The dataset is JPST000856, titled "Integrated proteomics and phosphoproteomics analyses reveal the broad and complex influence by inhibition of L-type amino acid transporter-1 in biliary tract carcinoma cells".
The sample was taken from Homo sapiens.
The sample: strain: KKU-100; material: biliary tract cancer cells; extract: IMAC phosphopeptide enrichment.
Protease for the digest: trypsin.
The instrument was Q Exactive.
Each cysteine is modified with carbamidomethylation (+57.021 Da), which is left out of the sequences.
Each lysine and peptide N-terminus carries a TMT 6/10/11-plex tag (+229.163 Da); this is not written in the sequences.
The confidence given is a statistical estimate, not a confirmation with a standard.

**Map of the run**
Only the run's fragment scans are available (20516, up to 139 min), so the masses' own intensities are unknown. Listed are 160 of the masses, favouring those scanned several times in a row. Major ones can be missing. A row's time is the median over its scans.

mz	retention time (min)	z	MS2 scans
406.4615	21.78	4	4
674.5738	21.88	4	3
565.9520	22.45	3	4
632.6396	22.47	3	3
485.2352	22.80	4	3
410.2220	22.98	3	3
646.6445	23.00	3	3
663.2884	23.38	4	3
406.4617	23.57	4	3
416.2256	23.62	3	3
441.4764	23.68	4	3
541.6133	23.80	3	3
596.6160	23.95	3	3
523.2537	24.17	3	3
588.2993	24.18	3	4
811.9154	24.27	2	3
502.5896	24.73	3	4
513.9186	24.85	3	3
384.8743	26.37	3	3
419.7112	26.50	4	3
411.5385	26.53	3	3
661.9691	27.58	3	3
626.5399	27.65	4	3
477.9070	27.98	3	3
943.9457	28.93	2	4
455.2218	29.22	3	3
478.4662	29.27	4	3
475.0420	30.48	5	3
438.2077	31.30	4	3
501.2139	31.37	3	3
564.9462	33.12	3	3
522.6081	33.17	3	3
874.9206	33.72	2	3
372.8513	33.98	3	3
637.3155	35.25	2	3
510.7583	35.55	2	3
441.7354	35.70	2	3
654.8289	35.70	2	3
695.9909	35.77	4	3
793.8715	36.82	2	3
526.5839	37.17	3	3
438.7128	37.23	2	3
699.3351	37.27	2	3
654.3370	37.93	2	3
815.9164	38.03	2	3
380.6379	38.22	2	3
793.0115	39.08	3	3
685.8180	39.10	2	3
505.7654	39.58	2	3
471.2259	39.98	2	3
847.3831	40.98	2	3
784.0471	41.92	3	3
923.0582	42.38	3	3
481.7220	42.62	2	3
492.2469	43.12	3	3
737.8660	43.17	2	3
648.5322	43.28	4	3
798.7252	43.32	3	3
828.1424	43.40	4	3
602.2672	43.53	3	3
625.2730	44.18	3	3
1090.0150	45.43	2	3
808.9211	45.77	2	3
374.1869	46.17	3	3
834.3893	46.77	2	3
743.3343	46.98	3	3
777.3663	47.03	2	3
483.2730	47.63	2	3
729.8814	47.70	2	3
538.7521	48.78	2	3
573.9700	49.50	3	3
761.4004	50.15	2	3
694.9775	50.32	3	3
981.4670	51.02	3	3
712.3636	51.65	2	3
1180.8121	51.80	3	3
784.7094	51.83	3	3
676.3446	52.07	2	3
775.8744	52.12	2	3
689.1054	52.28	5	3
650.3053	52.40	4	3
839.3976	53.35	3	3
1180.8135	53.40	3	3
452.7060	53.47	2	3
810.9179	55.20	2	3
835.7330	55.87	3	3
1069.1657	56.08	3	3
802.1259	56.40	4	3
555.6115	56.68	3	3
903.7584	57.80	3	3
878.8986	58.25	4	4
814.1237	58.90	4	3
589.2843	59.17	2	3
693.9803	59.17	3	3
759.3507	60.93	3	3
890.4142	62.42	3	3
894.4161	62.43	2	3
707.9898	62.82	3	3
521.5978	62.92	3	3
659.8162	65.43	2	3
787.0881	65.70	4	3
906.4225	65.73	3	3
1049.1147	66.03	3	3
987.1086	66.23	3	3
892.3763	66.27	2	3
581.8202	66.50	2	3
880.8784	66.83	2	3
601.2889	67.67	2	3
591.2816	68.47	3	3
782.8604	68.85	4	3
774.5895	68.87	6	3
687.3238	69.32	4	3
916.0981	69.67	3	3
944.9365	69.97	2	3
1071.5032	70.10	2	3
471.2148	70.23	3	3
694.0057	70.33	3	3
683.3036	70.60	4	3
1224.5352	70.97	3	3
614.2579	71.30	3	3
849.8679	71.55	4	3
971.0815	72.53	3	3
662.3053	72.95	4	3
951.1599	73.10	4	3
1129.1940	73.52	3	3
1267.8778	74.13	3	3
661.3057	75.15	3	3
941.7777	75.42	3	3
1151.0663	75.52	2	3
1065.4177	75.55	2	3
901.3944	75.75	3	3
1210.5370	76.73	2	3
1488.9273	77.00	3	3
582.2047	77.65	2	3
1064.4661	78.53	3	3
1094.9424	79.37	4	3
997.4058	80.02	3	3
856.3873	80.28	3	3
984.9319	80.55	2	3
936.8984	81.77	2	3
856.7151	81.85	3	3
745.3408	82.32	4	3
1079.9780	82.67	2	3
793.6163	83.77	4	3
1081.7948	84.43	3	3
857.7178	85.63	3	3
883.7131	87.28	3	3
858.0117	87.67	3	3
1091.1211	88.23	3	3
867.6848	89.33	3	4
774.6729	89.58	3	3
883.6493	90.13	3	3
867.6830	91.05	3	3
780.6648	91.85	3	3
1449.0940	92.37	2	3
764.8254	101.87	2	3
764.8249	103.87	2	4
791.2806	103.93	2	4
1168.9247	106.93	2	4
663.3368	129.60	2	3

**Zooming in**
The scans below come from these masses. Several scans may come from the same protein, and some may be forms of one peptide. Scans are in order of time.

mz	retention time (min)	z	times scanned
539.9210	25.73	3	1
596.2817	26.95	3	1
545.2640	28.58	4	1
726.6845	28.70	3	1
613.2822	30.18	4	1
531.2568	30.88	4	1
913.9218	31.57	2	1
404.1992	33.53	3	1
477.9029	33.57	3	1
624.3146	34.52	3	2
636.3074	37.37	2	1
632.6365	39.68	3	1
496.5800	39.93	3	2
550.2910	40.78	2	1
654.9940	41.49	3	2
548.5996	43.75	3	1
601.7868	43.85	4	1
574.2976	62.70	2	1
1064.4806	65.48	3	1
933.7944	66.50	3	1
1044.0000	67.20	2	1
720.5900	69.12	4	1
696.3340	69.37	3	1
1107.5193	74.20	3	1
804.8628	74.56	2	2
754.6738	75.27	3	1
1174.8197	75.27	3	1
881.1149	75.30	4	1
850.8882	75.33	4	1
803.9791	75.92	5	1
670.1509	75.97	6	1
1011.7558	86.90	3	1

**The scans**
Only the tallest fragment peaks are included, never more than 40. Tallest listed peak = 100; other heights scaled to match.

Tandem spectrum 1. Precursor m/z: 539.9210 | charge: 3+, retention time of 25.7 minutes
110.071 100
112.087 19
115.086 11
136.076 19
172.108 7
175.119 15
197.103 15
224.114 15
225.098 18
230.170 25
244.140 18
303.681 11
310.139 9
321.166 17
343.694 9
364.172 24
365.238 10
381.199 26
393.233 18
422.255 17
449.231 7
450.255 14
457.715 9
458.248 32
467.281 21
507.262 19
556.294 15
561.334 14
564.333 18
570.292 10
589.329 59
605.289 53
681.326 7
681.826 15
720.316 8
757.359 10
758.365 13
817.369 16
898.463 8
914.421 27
Best match: YGRPPDSHHS[+79.9663]R, 0.99
Annotated peaks: immonium H 110.071, immonium R-NH3 112.087, immonium Y 136.076, y1 175.119, internal SH-CO 197.103, internal SH 225.098, intact tag 230.170, y2-H3PO4 244.140, b3++ 303.681, internal PPD 310.139, b4-NH3++ 343.694, a1 365.238, y3-H3PO4 381.199, b1 393.233, a2 422.255, b2 450.255, y8-H3PO4++ 457.715, b6++ 458.248, precursor-H3PO4+++ 507.262, b8++ 570.292, b3-NH3 589.329, y5-H3PO4 605.289, y6-H3PO4 720.316, y7-H3PO4 817.369, b6-NH3 898.463, y8-H3PO4 914.421

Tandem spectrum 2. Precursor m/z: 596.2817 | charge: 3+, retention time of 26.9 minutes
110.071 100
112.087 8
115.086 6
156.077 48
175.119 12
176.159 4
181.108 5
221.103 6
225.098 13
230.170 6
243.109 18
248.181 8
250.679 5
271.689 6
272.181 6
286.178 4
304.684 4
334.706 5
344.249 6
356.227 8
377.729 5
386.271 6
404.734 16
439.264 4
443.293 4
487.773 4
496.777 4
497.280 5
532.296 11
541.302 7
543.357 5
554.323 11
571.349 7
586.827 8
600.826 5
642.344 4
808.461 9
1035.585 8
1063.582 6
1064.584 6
Best match: RGQPAS[+79.9663]PSAHM[+15.9949]VSH, 0.98
Annotated peaks: immonium H 110.071, immonium R-NH3 112.087, y1 156.077, y2-H2O 225.098, intact tag 230.170, y2 243.109, b3++ 286.178, b4++ 334.706, b1 386.271, b6-H3PO4++ 404.734, b2 443.293, b8-H3PO4++ 496.777, b9-H3PO4++ 532.296, a3 543.357, b3-NH3 554.323, b3 571.349, b10-H3PO4++ 600.826, b6-H3PO4 808.461, b9-H3PO4 1063.582, b9-H3PO4 13C 1064.584

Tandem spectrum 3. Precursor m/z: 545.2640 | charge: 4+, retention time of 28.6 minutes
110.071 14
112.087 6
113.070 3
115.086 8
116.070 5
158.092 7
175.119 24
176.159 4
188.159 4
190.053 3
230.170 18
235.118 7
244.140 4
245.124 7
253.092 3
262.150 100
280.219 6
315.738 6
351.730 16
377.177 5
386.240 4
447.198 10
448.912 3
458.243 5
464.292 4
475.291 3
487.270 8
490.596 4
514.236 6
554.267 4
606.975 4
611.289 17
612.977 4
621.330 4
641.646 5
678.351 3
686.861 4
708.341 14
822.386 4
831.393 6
Best match: KDS[+79.9663]SDRENPPHDSR, 0.80; or KDSS[+79.9663]DRENPPHDSR, 0.20
The site of the modification is ambiguous.
Annotated peaks under the best match: immonium H 110.071, immonium R-NH3 112.087, y1-NH3 158.092, y1 175.119, intact tag 230.170, internal PH 235.118, y2-H2O 244.140, y2-NH3 245.124, internal HD 253.092, y2 262.150, b2++ 351.730, y3 377.177, b3-H3PO4++ 386.240, internal PPHD 447.198, b5-H3PO4++ 487.270, y4 514.236, y9++ 554.267, y5 611.289, b8-H3PO4++ 686.861, y6 708.341, y7 822.386

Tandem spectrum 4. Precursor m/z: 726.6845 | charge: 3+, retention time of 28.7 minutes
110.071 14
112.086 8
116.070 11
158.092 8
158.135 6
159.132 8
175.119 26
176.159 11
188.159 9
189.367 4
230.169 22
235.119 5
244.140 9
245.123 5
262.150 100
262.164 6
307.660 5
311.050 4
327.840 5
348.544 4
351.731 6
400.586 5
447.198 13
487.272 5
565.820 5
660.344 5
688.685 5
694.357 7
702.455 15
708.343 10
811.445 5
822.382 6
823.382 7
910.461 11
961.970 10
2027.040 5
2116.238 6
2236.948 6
Best match: KDSS[+79.9663]DRENPPHDSR, 0.45; or KDS[+79.9663]SDRENPPHDSR, 0.45
The site of the modification is ambiguous.
Annotated peaks under the best match: immonium H 110.071, immonium R-NH3 112.086, y1-NH3 158.092, y1 175.119, intact tag 230.169, internal PH 235.119, y2-H2O 244.140, y2-NH3 245.123, y2 262.150, b2++ 351.731, internal PPHD 447.198, b5-H3PO4++ 487.272, b2 702.455, y6 708.343, y7 822.382

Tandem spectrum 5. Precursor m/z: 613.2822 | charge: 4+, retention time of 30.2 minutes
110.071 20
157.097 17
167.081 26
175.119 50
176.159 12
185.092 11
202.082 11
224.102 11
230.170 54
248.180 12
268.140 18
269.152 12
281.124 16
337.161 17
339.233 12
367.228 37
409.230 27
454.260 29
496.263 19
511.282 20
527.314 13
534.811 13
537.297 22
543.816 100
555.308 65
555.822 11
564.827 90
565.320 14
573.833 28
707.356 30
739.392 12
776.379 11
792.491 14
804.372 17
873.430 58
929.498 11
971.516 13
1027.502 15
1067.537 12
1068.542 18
Best match: HSTPSNSSNPSGPPS[+79.9663]PNSPHR, 0.98
Annotated peaks: immonium H 110.071, internal PS-CO 157.097, internal PS-H2O 167.081, y1 175.119, internal PS 185.092, internal SN 202.082, intact tag 230.170, b3-H2O++ 269.152, a1 339.233, b1 367.228, y3 409.230, b2 454.260, y4 496.263, a3 527.314, b3-H2O 537.297, b3 555.308, y6 707.356, b5 739.392, y7-H3PO4 776.379, y8-H3PO4 873.430, b8 1027.502

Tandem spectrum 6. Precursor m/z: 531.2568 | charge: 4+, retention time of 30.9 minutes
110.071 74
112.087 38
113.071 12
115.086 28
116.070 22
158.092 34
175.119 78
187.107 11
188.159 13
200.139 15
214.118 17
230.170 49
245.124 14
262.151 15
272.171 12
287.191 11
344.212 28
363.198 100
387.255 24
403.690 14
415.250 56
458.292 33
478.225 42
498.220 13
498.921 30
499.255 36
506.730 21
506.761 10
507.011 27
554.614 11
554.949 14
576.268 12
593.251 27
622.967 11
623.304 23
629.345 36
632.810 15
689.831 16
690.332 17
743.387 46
Best match: GGADVNIRHS[+79.9663]GRDDTSR, 0.99
Annotated peaks: immonium H 110.071, immonium R-NH3 112.087, y1-NH3 158.092, y1 175.119, internal VN 214.118, intact tag 230.170, y2-NH3 245.124, y2 262.151, b1 287.191, b2 344.212, y3 363.198, a3 387.255, y7++ 403.690, b3 415.250, y4 478.225, y9-H3PO4++ 506.730, precursor-H3PO4++++ 506.761, y5 593.251, b5 629.345, b6 743.387

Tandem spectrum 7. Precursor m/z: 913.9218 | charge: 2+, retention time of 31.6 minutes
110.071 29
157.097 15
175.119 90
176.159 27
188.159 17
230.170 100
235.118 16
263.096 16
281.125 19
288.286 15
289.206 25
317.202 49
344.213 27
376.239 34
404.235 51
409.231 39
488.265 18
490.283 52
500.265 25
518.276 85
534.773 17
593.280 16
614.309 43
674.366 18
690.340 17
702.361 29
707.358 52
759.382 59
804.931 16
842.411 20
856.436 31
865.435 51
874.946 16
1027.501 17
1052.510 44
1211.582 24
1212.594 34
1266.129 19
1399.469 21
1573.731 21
Against scan 5, this peptide measures about 623.27 Da lighter. Shared peaks include scan 5's y1, y3 and y6. Shifted by that mass: that scan's b8 to 404.235 (b2 here).
Best match: SSNPSGPPS[+79.9663]PNSPHR, 0.99
Annotated peaks: immonium H 110.071, y1 175.119, intact tag 230.170, internal PH 235.118, a1 289.206, b1 317.202, a2 376.239, b2 404.235, y3 409.231, a3 490.283, b3-H2O 500.265, b3 518.276, y5-NH3 593.280, a5 674.366, b5 702.361, y6 707.358, b6 759.382, b7 856.436, y10-H3PO4 1027.501, y12-H3PO4 1211.582, y12-H3PO4 13C 1212.594

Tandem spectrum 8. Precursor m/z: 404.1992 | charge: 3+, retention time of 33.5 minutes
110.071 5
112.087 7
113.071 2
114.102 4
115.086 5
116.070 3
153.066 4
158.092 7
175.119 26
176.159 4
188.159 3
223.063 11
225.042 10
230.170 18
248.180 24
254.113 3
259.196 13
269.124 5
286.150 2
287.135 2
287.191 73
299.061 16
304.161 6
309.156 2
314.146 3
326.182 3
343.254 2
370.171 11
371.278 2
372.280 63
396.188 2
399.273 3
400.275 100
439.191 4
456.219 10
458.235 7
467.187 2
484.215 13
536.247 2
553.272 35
Best match: no peptide assigned

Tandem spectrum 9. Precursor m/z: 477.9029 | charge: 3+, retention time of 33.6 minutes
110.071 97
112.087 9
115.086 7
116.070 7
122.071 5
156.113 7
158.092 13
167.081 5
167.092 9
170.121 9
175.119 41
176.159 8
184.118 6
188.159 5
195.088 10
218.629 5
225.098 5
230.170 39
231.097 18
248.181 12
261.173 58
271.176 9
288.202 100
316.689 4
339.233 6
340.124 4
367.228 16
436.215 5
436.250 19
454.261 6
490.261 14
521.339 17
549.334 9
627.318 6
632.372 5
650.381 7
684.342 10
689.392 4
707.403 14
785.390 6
Best match: HS[+79.9663]LTGHSDIR, 0.90; or HSLT[+79.9663]GHSDIR, 0.05
The site of the modification is ambiguous.
Annotated peaks under the best match: immonium H 110.071, immonium R-NH3 112.087, y1-NH3 158.092, internal GH-CO 167.092, y1 175.119, b1++ 184.118, internal GH 195.088, b2-H3PO4++ 218.629, internal HS 225.098, intact tag 230.170, y2-NH3 271.176, y2 288.202, a1 339.233, internal HSD 340.124, b1 367.228, b2-H3PO4 436.250, y4 490.261, b3-H3PO4 549.334, y5 627.318, b4-H3PO4 650.381, y6 684.342, b5-H3PO4 707.403, y7 785.390

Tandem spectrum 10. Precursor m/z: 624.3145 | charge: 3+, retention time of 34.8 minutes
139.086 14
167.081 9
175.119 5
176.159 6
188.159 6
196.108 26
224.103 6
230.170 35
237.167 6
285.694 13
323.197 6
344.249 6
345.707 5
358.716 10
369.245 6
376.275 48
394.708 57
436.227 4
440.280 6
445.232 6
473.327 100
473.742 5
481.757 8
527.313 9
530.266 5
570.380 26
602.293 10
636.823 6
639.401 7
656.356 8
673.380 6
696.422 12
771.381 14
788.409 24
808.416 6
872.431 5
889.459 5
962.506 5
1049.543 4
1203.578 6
Best match: RASEDTTSGS[+79.9663]PPK, 0.60; or RASEDTTS[+79.9663]GSPPK, 0.25; or RASEDTT[+79.9663]SGSPPK, 0.10
The site of the modification is ambiguous.
Annotated peaks under the best match: intact tag 230.170, y2++ 237.167, y3++ 285.694, y1 376.275, b5++ 394.708, b6-H2O++ 436.227, b2-NH3 440.280, b6++ 445.232, y2 473.327, b3-NH3 527.313, b8-H2O++ 530.266, y3 570.380, b10-H3PO4++ 602.293, y4-H3PO4 639.401, b4-NH3 656.356, b4 673.380, y5-H3PO4 696.422, b5-NH3 771.381, b5 788.409, b6-NH3 872.431, b6 889.459, b10-H3PO4 1203.578

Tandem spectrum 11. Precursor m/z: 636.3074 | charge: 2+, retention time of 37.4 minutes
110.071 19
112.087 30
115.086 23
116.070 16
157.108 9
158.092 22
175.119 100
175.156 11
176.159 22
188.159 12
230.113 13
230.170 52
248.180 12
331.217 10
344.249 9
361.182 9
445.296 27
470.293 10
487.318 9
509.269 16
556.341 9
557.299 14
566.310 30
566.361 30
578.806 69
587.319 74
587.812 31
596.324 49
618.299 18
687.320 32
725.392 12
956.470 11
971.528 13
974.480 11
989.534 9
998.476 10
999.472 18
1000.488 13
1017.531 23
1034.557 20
Best match: TRS[+79.9663]WAGER, 0.99
Annotated peaks: immonium R-NH3 112.087, y1-H2O 157.108, y1-NH3 158.092, y1 175.119, intact tag 230.170, b1 331.217, y3 361.182, b2-NH3 470.293, b2 487.318, b3-H3PO4 556.341, precursor-H3PO4++ 587.319, y5 618.299, y6-H3PO4 687.320

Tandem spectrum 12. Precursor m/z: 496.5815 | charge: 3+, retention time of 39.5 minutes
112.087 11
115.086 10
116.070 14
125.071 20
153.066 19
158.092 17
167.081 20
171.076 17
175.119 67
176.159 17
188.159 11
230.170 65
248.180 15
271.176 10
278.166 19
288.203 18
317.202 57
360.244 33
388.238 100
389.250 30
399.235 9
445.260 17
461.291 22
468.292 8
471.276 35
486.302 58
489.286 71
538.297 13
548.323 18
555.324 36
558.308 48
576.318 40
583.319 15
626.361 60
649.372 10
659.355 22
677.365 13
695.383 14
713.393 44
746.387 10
Best match: SATSTSAS[+79.9663]PTLR, 0.99
Annotated peaks: immonium R-NH3 112.087, y1-NH3 158.092, y1 175.119, intact tag 230.170, y2-NH3 271.176, y5-H3PO4++ 278.166, y2 288.203, b1 317.202, a2 360.244, b2 388.238, y3 389.250, a3 461.291, y4-H2O 468.292, b3-H2O 471.276, y4 486.302, b3 489.286, a4 548.323, y5-H3PO4 555.324, b4-H2O 558.308, b4 576.318, y6-H3PO4 626.361, a5 649.372, b5-H2O 659.355, b5 677.365, y7-H3PO4 713.393, b6-H2O 746.387

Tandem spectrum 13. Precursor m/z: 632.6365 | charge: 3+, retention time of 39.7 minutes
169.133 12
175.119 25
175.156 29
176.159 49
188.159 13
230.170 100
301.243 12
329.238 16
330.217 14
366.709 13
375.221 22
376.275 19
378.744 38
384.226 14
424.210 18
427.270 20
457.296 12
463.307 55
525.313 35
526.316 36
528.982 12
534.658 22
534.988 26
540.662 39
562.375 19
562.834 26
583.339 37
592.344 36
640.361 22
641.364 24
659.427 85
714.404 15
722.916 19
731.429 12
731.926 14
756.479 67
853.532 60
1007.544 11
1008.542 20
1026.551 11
Best match: S[+79.9663]RS[+79.9663]RS[+79.9663]PPPVSK, 0.70
Annotated peaks: intact tag 230.170, y4++ 330.217, y1 376.275, y5++ 378.744, y6++ 427.270, y2 463.307, y3 562.375, y4 659.427, y5 756.479, y6 853.532

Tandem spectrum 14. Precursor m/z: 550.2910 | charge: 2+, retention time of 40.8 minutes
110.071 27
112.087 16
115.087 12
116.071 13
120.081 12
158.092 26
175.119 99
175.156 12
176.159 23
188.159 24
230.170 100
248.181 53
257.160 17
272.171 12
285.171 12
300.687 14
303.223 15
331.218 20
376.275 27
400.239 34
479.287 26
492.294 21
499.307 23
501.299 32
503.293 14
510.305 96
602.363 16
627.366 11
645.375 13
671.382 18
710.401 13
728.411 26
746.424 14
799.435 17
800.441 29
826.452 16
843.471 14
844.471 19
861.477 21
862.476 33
Best match: TS[+79.9663]VAGTVR, 0.99
Annotated peaks: immonium R-NH3 112.087, y1-NH3 158.092, y1 175.119, intact tag 230.170, y2-NH3 257.160, a1 303.223, b1 331.218, b2-H3PO4 400.239, b3-H3PO4 499.307, precursor-H3PO4++ 501.299, y5 503.293, y6 602.363, b5-H3PO4 627.366, y7-H3PO4 671.382, b6-H3PO4 728.411

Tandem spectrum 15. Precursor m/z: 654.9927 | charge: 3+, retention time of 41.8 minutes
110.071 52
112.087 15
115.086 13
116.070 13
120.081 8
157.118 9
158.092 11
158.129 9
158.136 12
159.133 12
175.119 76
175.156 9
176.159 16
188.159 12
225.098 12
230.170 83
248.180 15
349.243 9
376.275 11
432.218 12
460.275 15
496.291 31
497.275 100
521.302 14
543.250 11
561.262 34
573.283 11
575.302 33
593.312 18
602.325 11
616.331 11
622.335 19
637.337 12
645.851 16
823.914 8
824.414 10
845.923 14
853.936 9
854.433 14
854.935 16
Best match: FT[+79.9663]DTRKDEQER, 0.90; or FTDT[+79.9663]RKDEQER, 0.05
The site of the modification is ambiguous.
Annotated peaks under the best match: immonium R-NH3 112.087, immonium F 120.081, y1-NH3 158.092, y1 175.119, intact tag 230.170, a1 349.243, y3 432.218, b2-H3PO4 460.275, y4-H2O 543.250, y4 561.262, b3-H3PO4 575.302, precursor-H3PO4+++ 622.335, y8-NH3++ 637.337, y8++ 645.851

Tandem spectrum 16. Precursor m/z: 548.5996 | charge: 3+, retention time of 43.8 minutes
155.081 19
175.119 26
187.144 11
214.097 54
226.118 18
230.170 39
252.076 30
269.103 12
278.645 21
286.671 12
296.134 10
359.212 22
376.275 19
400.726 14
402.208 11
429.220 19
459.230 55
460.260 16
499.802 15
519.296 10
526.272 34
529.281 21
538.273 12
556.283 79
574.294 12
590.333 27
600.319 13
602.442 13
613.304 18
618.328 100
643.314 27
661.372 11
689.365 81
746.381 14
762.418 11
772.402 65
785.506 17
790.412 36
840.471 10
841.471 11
Best match: ETSAATLSPGASS[+79.9663]R, 0.55; or ETSAATLSPGAS[+79.9663]SR, 0.30; or ETSAATLS[+79.9663]PGASSR, 0.10
The site of the modification is ambiguous.
Annotated peaks under the best match: internal PG 155.081, y1 175.119, internal PGA 226.118, intact tag 230.170, y6-H3PO4++ 278.645, b1 359.212, y4-H3PO4 402.208, y5-H3PO4 459.230, b2 460.260, a3 519.296, b3-H2O 529.281, y6-H3PO4 556.283, a4 590.333, b4-H2O 600.319, b4 618.328, y7-H3PO4 643.314, a5 661.372, b5 689.365, a6 762.418, b6-H2O 772.402, b6 790.412

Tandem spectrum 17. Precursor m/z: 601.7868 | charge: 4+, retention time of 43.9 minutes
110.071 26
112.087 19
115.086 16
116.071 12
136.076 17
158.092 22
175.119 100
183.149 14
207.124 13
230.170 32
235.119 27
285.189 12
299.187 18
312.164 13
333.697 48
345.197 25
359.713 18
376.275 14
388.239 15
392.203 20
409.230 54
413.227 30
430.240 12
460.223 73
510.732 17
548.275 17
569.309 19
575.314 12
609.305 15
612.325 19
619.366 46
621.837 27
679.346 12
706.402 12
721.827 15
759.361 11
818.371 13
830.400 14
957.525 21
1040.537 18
Best match: DDTS[+79.9663]RYDERPGPSPLPHR, 0.60; or DDT[+79.9663]SRYDERPGPSPLPHR, 0.30; or DDTSRY[+79.9663]DERPGPSPLPHR, 0.05
The site of the modification is ambiguous.
Annotated peaks under the best match: immonium H 110.071, immonium R-NH3 112.087, immonium Y 136.076, y1-NH3 158.092, y1 175.119, internal PH-CO 207.124, intact tag 230.170, internal PH 235.119, b1 345.197, y3-NH3 392.203, y3 409.230, b2 460.223, y5 619.366, y11++ 621.837, y12++ 679.346, y6 706.402, y9 957.525

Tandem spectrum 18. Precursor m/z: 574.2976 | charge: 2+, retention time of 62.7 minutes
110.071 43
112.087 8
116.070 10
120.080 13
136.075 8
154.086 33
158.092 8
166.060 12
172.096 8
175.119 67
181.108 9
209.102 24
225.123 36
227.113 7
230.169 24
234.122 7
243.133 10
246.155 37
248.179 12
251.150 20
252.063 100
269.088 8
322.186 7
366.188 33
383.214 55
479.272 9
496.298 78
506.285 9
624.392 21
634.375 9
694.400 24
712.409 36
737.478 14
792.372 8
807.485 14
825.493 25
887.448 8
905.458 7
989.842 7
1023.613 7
Best match: EFMQHAR, 0.90
Annotated peaks: immonium H 110.071, immonium R-NH3 112.087, immonium F 120.080, y1-NH3 158.092, y1 175.119, intact tag 230.169, y2 246.155, y3-NH3 366.188, y3 383.214, b2 506.285

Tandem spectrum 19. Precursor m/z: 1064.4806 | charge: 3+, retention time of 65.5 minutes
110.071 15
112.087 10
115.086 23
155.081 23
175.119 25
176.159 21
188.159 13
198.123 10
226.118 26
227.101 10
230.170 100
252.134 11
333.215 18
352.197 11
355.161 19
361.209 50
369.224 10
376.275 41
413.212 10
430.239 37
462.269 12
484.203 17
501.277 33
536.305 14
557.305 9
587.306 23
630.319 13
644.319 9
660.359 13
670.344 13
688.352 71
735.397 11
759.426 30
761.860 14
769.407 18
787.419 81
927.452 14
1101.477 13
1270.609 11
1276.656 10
Best match: MPETVPQEEM[+15.9949]PGPPLNSES[+79.9663]GEEAPTGR, 0.65; or MPETVPQEEM[+15.9949]PGPPLNS[+79.9663]ESGEEAPTGR, 0.25
The site of the modification is ambiguous.
Annotated peaks under the best match: immonium R-NH3 112.087, internal PG 155.081, y1 175.119, internal PQ-CO 198.123, internal PQ 226.118, internal PE 227.101, intact tag 230.170, internal PGP 252.134, a1 333.215, internal PQE 355.161, b1 361.209, y4-NH3 413.212, y4 430.239, internal PGPPL 462.269, internal PQEE 484.203, y5 501.277, b3 587.306, y6 630.319, a4 660.359, b4-H2O 670.344, b4 688.352, a5 759.426, y15-H3PO4++ 761.860, b5-H2O 769.407, b5 787.419, y11-H3PO4 1101.477, b9 1270.609

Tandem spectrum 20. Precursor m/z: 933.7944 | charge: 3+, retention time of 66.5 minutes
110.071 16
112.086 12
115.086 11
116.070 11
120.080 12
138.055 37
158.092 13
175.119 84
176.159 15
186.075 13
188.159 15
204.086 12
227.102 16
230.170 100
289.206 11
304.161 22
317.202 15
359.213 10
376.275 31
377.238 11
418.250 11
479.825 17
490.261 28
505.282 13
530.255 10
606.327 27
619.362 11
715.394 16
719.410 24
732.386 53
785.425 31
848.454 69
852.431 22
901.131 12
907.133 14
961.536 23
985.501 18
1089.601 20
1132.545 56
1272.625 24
Best match: STSTLEIQPSRAS[+79.9663]PTSDIESVER, 0.98
Annotated peaks: immonium R-NH3 112.086, y1-NH3 158.092, y1 175.119, intact tag 230.170, a1 289.206, y2 304.161, b1 317.202, b2 418.250, y4 490.261, b3 505.282, b4 606.327, b11++ 715.394, b5 719.410, y6 732.386, b13-H3PO4++ 785.425, b6 848.454, precursor-H3PO4+++ 901.131, b7 961.536, b17-H3PO4++ 985.501, b8 1089.601, y10 1132.545

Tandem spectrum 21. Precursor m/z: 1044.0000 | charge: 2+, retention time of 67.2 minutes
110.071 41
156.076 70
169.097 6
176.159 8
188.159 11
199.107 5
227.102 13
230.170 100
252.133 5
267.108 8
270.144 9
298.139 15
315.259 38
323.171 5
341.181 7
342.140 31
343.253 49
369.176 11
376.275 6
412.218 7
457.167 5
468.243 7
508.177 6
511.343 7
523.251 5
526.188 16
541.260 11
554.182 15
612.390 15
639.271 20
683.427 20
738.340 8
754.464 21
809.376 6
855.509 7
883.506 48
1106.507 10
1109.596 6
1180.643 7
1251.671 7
Best match: LPATAAEPEAAVIS[+79.9663]N[+0.9840]GEH, 0.90
Annotated peaks: immonium H 110.071, y1 156.076, internal PA 169.097, internal EP-CO 199.107, internal EP 227.102, intact tag 230.170, internal PAT-H2O 252.133, y2-H2O 267.108, internal PAT 270.144, internal AEP 298.139, a1 315.259, internal PATA 341.181, y3 342.140, b1 343.253, internal AAEP 369.176, internal PATAA 412.218, y4 457.167, internal PEAAV 468.243, b3 511.343, y5-H3PO4 526.188, internal PATAAE 541.260, b4 612.390, y6-H3PO4 639.271, b5 683.427, y7-H3PO4 738.340, b6 754.464, y8-H3PO4 809.376, a7 855.509, b7 883.506, y11-H3PO4 1106.507, b9 1109.596, b10 1180.643, b11 1251.671

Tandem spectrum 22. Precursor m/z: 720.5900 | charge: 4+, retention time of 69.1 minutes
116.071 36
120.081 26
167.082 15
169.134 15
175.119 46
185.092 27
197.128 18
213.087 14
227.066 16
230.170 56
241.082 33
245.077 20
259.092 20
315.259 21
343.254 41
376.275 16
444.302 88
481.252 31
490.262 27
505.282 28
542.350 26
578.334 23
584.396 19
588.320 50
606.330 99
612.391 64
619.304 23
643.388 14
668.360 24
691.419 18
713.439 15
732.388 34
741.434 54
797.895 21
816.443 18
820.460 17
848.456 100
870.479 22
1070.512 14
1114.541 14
Best match: STSTLEIQPSRAS[+79.9663]PTS[+79.9663]DIESVER, 0.45; or STSTLEIQPSRAS[+79.9663]PT[+79.9663]SDIESVER, 0.25; or STSTLEIQPS[+79.9663]RASPTS[+79.9663]DIESVER, 0.10; or STSTLEIQPS[+79.9663]RASPT[+79.9663]SDIESVER, 0.05
The site of the modification is ambiguous.
Annotated peaks under the best match: y1 175.119, intact tag 230.170, y4 490.262, b3 505.282, a4 578.334, b4-H2O 588.320, b4 606.330, y5 619.304, y6 732.388, a6 820.460, b6 848.456, y10-H3PO4 1114.541

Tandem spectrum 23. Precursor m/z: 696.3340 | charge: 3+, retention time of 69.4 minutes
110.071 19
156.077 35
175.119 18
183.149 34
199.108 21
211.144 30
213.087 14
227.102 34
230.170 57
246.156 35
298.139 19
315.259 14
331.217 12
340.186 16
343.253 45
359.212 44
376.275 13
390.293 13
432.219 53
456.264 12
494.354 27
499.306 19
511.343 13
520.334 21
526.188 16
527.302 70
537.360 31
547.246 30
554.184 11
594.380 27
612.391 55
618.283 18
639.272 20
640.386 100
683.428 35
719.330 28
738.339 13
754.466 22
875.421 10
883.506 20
Same neutral mass as scan 21, at another charge, but 2 min later. The peaks in common include scan 21's b1, b3, b4, b5, b6, b7 and y1.
Best match: LPATAAEPEAAVIS[+79.9663]N[+0.9840]GEH, 0.85
Annotated peaks: immonium H 110.071, y1 156.077, intact tag 230.170, internal AEP 298.139, a1 315.259, b1 343.253, b3 511.343, y5-H3PO4 526.188, b4-H2O 594.380, b4 612.391, y12-H3PO4++ 618.283, y6-H3PO4 639.272, b5 683.428, y7-H3PO4 738.339, b6 754.466, b7 883.506

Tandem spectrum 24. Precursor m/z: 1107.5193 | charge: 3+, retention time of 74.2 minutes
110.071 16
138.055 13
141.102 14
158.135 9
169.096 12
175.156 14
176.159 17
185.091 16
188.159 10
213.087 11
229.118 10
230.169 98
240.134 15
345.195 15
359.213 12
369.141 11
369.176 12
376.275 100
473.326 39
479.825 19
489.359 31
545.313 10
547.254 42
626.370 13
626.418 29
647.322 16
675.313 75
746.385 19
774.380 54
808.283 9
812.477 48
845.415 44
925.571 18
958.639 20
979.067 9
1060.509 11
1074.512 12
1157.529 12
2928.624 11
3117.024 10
Best match: DSDQVAQSDGEES[+79.9663]PAAEEQLLGEHIK, 0.85; or DSDQVAQS[+79.9663]DGEESPAAEEQLLGEHIK, 0.05
The site of the modification is ambiguous.
Annotated peaks under the best match: immonium H 110.071, internal PA-CO 141.102, internal PA 169.096, intact tag 230.169, internal PAA 240.134, b1 345.195, internal PAAE 369.176, y1 376.275, y2 489.359, b3 547.254, y3 626.418, a4 647.322, b4 675.313, a5 746.385, b5 774.380, y5 812.477, b6 845.415, y6 925.571, b8 1060.509, b9-H2O 1157.529

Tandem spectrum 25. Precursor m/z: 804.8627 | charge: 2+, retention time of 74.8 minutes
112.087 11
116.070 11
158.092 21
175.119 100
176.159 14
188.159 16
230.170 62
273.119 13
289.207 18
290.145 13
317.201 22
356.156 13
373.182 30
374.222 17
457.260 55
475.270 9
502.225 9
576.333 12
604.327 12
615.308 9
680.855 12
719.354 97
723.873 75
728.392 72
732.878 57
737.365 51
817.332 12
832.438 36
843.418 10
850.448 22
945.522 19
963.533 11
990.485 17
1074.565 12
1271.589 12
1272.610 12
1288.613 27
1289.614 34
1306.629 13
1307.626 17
Best match: SGT[+79.9663]FDLLEM[+15.9949]DR, 0.99
Annotated peaks: immonium R-NH3 112.087, y1-NH3 158.092, y1 175.119, intact tag 230.170, y2-NH3 273.119, a1 289.207, y2 290.145, b1 317.201, y3-CH4SO 373.182, b2 374.222, b3-H3PO4 457.260, y4-CH4SO 502.225, b4-H3PO4 604.327, y5-CH4SO 615.308, b5-H3PO4 719.354, y6-CH4SO 728.392, b5 817.332, b6-H3PO4 832.438, y7-CH4SO 843.418, b7-H3PO4 945.522, y8-CH4SO 990.485, b8-H3PO4 1074.565

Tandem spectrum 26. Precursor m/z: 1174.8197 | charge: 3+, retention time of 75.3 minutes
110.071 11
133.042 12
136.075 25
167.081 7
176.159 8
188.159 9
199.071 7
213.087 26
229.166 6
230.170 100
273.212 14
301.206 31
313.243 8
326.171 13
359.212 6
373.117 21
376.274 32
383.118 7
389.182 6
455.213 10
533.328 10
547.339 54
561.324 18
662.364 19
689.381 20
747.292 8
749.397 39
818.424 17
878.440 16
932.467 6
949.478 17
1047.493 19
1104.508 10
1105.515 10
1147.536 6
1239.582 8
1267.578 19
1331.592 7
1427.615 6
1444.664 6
Best match: APYQENDGYCPDLELS[+79.9663]DS[+79.9663]EAESDGNK with an M+1 precursor, 0.99
Annotated peaks: immonium C(cam) 133.042, immonium Y 136.075, internal PD 213.087, intact tag 230.170, a1 273.212, b1 301.206, internal PDL 326.171, internal CPD 373.117, y1 376.274, internal PYQ 389.182, internal PDLE 455.213, a3 533.328, y3 547.339, b3 561.324, y4 662.364, b4 689.381, internal PYQEND 747.292, y5 749.397, b5 818.424, y6 878.440, b6 932.467, y7 949.478, b7 1047.493, b8 1104.508, b8 13C 1105.515, y9-H3PO4 1147.536, a9 1239.582, b9 1267.578, b10 1427.615

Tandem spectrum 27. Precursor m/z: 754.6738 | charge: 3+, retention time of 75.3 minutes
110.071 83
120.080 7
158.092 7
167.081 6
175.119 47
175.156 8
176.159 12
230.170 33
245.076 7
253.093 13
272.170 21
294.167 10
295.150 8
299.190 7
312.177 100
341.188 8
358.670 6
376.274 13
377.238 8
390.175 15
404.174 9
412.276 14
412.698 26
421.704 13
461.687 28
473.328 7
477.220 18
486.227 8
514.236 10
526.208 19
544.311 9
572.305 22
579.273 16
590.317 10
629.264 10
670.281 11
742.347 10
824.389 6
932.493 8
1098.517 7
Best match: S[+79.9663]LCHDEIENLLDSDHR, 0.99
Annotated peaks: immonium H 110.071, y1-NH3 158.092, y1 175.119, intact tag 230.170, internal DE 245.076, internal HD 253.093, y2-H2O 294.167, y2-NH3 295.150, y2 312.177, b4++ 404.174, b2-H3PO4 412.276, b5-H3PO4++ 412.698, b5++ 461.687, b6-H3PO4++ 477.220, y4 514.236, b6++ 526.208, b3-H3PO4 572.305, y5 629.264, b3 670.281, y6 742.347, b5-H3PO4 824.389, y9 1098.517

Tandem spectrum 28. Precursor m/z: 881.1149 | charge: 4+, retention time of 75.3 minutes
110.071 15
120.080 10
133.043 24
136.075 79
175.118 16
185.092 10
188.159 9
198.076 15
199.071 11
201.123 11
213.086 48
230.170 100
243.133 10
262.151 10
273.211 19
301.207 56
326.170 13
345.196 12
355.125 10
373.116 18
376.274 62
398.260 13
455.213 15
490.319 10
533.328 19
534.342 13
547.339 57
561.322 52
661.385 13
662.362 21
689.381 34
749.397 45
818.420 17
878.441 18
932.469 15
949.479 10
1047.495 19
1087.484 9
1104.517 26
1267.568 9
Best match: APYQENDGYCPDLELS[+79.9663]DS[+79.9663]EAESDGNK, 0.85; or APYQENDGY[+79.9663]CPDLELS[+79.9663]DSEAESDGNK, 0.05; or APYQENDGY[+79.9663]CPDLELSDS[+79.9663]EAESDGNK, 0.05
The site of the modification is ambiguous.
Annotated peaks under the best match: immonium C(cam) 133.043, immonium Y 136.075, internal PD-CO 185.092, internal PD 213.086, intact tag 230.170, internal LE 243.133, a1 273.211, b1 301.207, internal PDL 326.170, internal CPD 373.116, y1 376.274, b2 398.260, internal PDLE 455.213, y2 490.319, a3 533.328, y3 547.339, b3 561.322, a4 661.385, y4 662.362, b4 689.381, y5 749.397, b5 818.420, y6 878.441, b6 932.469, y7 949.479, b7 1047.495, b8-NH3 1087.484, b8 1104.517, b9 1267.568

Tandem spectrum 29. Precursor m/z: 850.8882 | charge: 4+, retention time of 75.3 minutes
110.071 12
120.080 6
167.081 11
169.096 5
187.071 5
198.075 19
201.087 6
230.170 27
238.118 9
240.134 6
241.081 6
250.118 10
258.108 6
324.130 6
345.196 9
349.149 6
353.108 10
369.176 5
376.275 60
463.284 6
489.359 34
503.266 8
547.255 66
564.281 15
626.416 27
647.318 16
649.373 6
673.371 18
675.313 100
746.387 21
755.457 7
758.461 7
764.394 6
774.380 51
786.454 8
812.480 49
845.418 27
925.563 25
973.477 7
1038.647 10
Compared with scan 24, this peptide measures about 79.99 Da heavier. The peaks in common include that scan's b4, b5, b6, y1, y2, y3, y5 and y6.
Best match: DSDQVAQS[+79.9663]DGEES[+79.9663]PAAEEQLLGEHIK, 0.99
Annotated peaks: immonium H 110.071, internal PA 169.096, internal GE 187.071, internal AE 201.087, intact tag 230.170, internal PAA 240.134, internal EQ 258.108, internal GEH 324.130, b1 345.196, internal PAAE 369.176, y1 376.275, y6++ 463.284, y2 489.359, b3 547.255, y3 626.416, a4 647.318, b4 675.313, a5 746.387, y4 755.457, b5 774.380, y5 812.480, b6 845.418, y6 925.563, b7 973.477, y7 1038.647

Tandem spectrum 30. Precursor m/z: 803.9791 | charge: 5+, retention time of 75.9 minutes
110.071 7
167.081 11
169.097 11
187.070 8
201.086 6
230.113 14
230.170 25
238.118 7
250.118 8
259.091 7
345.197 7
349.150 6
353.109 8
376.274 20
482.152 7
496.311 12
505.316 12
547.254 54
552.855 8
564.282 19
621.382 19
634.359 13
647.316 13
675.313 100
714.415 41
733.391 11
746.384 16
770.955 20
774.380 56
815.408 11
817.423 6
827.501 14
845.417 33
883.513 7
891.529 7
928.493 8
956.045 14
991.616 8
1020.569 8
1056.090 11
Relative to scan 29, the neutral mass is about 615.34 Da heavier. The peaks in common include scan 29's b1, b3, b4, b5, b6 and y1. Shifted by that mass, divided by the ion's charge: that scan's y6++ to 770.955 (y9++ here).
Best match: DSDQVAQS[+79.9663]DGEES[+79.9663]PAAEEQLLGEHIKEEK, 0.99
Annotated peaks: immonium H 110.071, internal PA 169.097, internal GE 187.070, internal AE 201.086, intact tag 230.170, internal EE 259.091, b1 345.197, y1 376.274, y4++ 496.311, y2 505.316, b3 547.254, y5++ 552.855, y6++ 621.382, y3 634.359, a4 647.316, b4 675.313, y8++ 714.415, a5 746.384, y9++ 770.955, b5 774.380, a6 817.423, y10++ 827.501, b6 845.417, y11++ 891.529, y12++ 956.045, y4 991.616, y13++ 1020.569, y14++ 1056.090

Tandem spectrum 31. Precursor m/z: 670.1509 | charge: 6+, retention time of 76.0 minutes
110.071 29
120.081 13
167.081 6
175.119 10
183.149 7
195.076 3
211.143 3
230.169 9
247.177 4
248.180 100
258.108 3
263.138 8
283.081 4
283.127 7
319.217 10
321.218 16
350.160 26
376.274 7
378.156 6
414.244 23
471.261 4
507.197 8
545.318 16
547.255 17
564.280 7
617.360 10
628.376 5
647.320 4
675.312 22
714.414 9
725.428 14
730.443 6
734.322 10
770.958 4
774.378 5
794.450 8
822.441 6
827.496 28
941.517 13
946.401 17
The same neutral mass as scan 30, at another charge and at about the same time. Shared peaks include scan 30's b3, b4, b5, y1, y8++, y9++ and y10++.
Best match: DSDQVAQS[+79.9663]DGEES[+79.9663]PAAEEQLLGEHIKEEK, 0.90
Annotated peaks: immonium H 110.071, intact tag 230.169, y1 376.274, b3 547.255, a4 647.320, b4 675.312, y8++ 714.414, y9++ 770.958, b5 774.378, y10++ 827.496

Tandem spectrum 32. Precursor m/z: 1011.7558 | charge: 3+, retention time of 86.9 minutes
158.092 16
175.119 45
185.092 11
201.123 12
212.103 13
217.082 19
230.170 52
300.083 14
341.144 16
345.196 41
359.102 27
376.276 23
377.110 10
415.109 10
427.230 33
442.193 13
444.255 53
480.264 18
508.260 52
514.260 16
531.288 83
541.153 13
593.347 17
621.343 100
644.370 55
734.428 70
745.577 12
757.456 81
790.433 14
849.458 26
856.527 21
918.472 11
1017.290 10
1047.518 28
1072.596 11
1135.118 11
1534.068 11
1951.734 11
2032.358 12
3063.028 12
Best match: DYILDS[+79.9663]EGDS[+79.9663]DDSCDTVILSPTAR, 0.45; or DYILDS[+79.9663]EGDSDDS[+79.9663]CDTVILSPTAR, 0.40; or DYILDSEGDS[+79.9663]DDS[+79.9663]CDTVILSPTAR, 0.10
The site of the modification is ambiguous.
Annotated peaks under the best match: y1-NH3 158.092, y1 175.119, internal SP 185.092, internal TV 201.123, internal DT 217.082, intact tag 230.170, b1 345.196, internal CDT-H2O 359.102, internal CDT 377.110, y4-NH3 427.230, y4 444.255, a2 480.264, b2 508.260, y5-NH3 514.260, y5 531.288, a3 593.347, b3 621.343, y6 644.370, b4 734.428, y7 757.456, b5 849.458, y8 856.527, b6-H3PO4 918.472, b7-H3PO4 1047.518, y10 1072.596

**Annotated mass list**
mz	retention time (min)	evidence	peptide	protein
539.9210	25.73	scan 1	YGRPPDSHHS[+79.9663]R	SRSF2
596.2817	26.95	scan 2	RGQPAS[+79.9663]PSAHM[+15.9949]VSH	VGLL4
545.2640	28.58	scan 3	KDS[+79.9663]SDRENPPHDSR (site uncertain)	JADE3
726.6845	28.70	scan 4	KDSS[+79.9663]DRENPPHDSR (site uncertain)	JADE3
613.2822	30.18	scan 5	HSTPSNSSNPSGPPS[+79.9663]PNSPHR	CDC42BPB
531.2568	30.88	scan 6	GGADVNIRHS[+79.9663]GRDDTSR	SNRNP70
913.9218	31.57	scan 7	SSNPSGPPS[+79.9663]PNSPHR	CDC42BPB
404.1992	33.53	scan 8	not assigned	-
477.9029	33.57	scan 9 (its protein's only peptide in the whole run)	HS[+79.9663]LTGHSDIR (site uncertain)	SIK3 (rests on one peptide)
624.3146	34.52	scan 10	RASEDTTSGS[+79.9663]PPK (site uncertain)	API5
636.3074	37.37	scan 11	TRS[+79.9663]WAGER	CDC25B
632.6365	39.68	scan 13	S[+79.9663]RS[+79.9663]RS[+79.9663]PPPVSK (uncertain)	SRSF2, if the peptide is right
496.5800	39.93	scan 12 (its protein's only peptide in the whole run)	SATSTSAS[+79.9663]PTLR	DNAJC6 (rests on one peptide)
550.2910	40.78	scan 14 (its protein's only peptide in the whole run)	TS[+79.9663]VAGTVR	SIRT1 (rests on one peptide)
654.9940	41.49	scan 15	FT[+79.9663]DTRKDEQER (site uncertain)	EEF2
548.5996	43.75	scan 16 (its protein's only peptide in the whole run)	ETSAATLSPGASS[+79.9663]R (site uncertain)	TEX264 (rests on one peptide)
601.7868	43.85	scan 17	DDTS[+79.9663]RYDERPGPSPLPHR (site uncertain)	SNRNP70
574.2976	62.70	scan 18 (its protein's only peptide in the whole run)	EFMQHAR	MRPL45 (rests on one peptide)
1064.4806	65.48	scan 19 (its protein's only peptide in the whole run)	MPETVPQEEM[+15.9949]PGPPLNSES[+79.9663]GEEAPTGR (site uncertain)	POLR1G (rests on one peptide)
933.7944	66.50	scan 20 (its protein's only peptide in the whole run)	STSTLEIQPSRAS[+79.9663]PTSDIESVER	DCAF5 (rests on one peptide)
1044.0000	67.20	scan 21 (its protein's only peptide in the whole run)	LPATAAEPEAAVIS[+79.9663]N[+0.9840]GEH	HMGCS1 (rests on one peptide)
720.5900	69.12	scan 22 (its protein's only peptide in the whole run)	STSTLEIQPSRAS[+79.9663]PTS[+79.9663]DIESVER (site uncertain)	DCAF5 (rests on one peptide)
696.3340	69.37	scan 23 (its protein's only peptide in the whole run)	LPATAAEPEAAVIS[+79.9663]N[+0.9840]GEH	HMGCS1 (rests on one peptide)
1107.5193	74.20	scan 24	DSDQVAQSDGEES[+79.9663]PAAEEQLLGEHIK (site uncertain)	SEC31A
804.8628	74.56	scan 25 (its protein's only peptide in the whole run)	SGT[+79.9663]FDLLEM[+15.9949]DR	PANK4 (rests on one peptide)
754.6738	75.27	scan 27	S[+79.9663]LCHDEIENLLDSDHR	CDC25B
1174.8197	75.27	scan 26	APYQENDGYCPDLELS[+79.9663]DS[+79.9663]EAESDGNK with an M+1 precursor	JADE3
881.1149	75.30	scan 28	APYQENDGYCPDLELS[+79.9663]DS[+79.9663]EAESDGNK (site uncertain)	JADE3
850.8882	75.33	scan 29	DSDQVAQS[+79.9663]DGEES[+79.9663]PAAEEQLLGEHIK	SEC31A
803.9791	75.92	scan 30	DSDQVAQS[+79.9663]DGEES[+79.9663]PAAEEQLLGEHIKEEK	SEC31A
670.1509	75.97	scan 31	DSDQVAQS[+79.9663]DGEES[+79.9663]PAAEEQLLGEHIKEEK	SEC31A
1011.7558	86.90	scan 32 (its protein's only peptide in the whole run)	DYILDS[+79.9663]EGDS[+79.9663]DDSCDTVILSPTAR (site uncertain)	SPRYD3 (rests on one peptide)

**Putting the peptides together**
- Scans 3, 4, 26 and 28: 2 peptides of Protein Jade-3 (JADE3, Q92613). These scans cover residues 759-784 and 791-804 of its 823 residues.
- Scans 5 and 7: 2 peptides of Serine/threonine-protein kinase MRCK beta (CDC42BPB, Q9Y5S2). These scans cover residues 1676-1696 of its 1711 residues.
- Scans 6 and 17: 2 peptides of U1 small nuclear ribonucleoprotein 70 kDa (SNRNP70, P08621). These scans cover residues 202-231 of its 437 residues.
- Scans 11 and 27: 2 peptides of M-phase inducer phosphatase 2 (CDC25B, P30305). These scans cover residues 375-390 and 561-568 of its 580 residues.
- Scans 24, 29, 30 and 31: 2 peptides of Protein transport protein Sec31A (SEC31A, O94979). These scans cover residues 520-548 of its 1220 residues.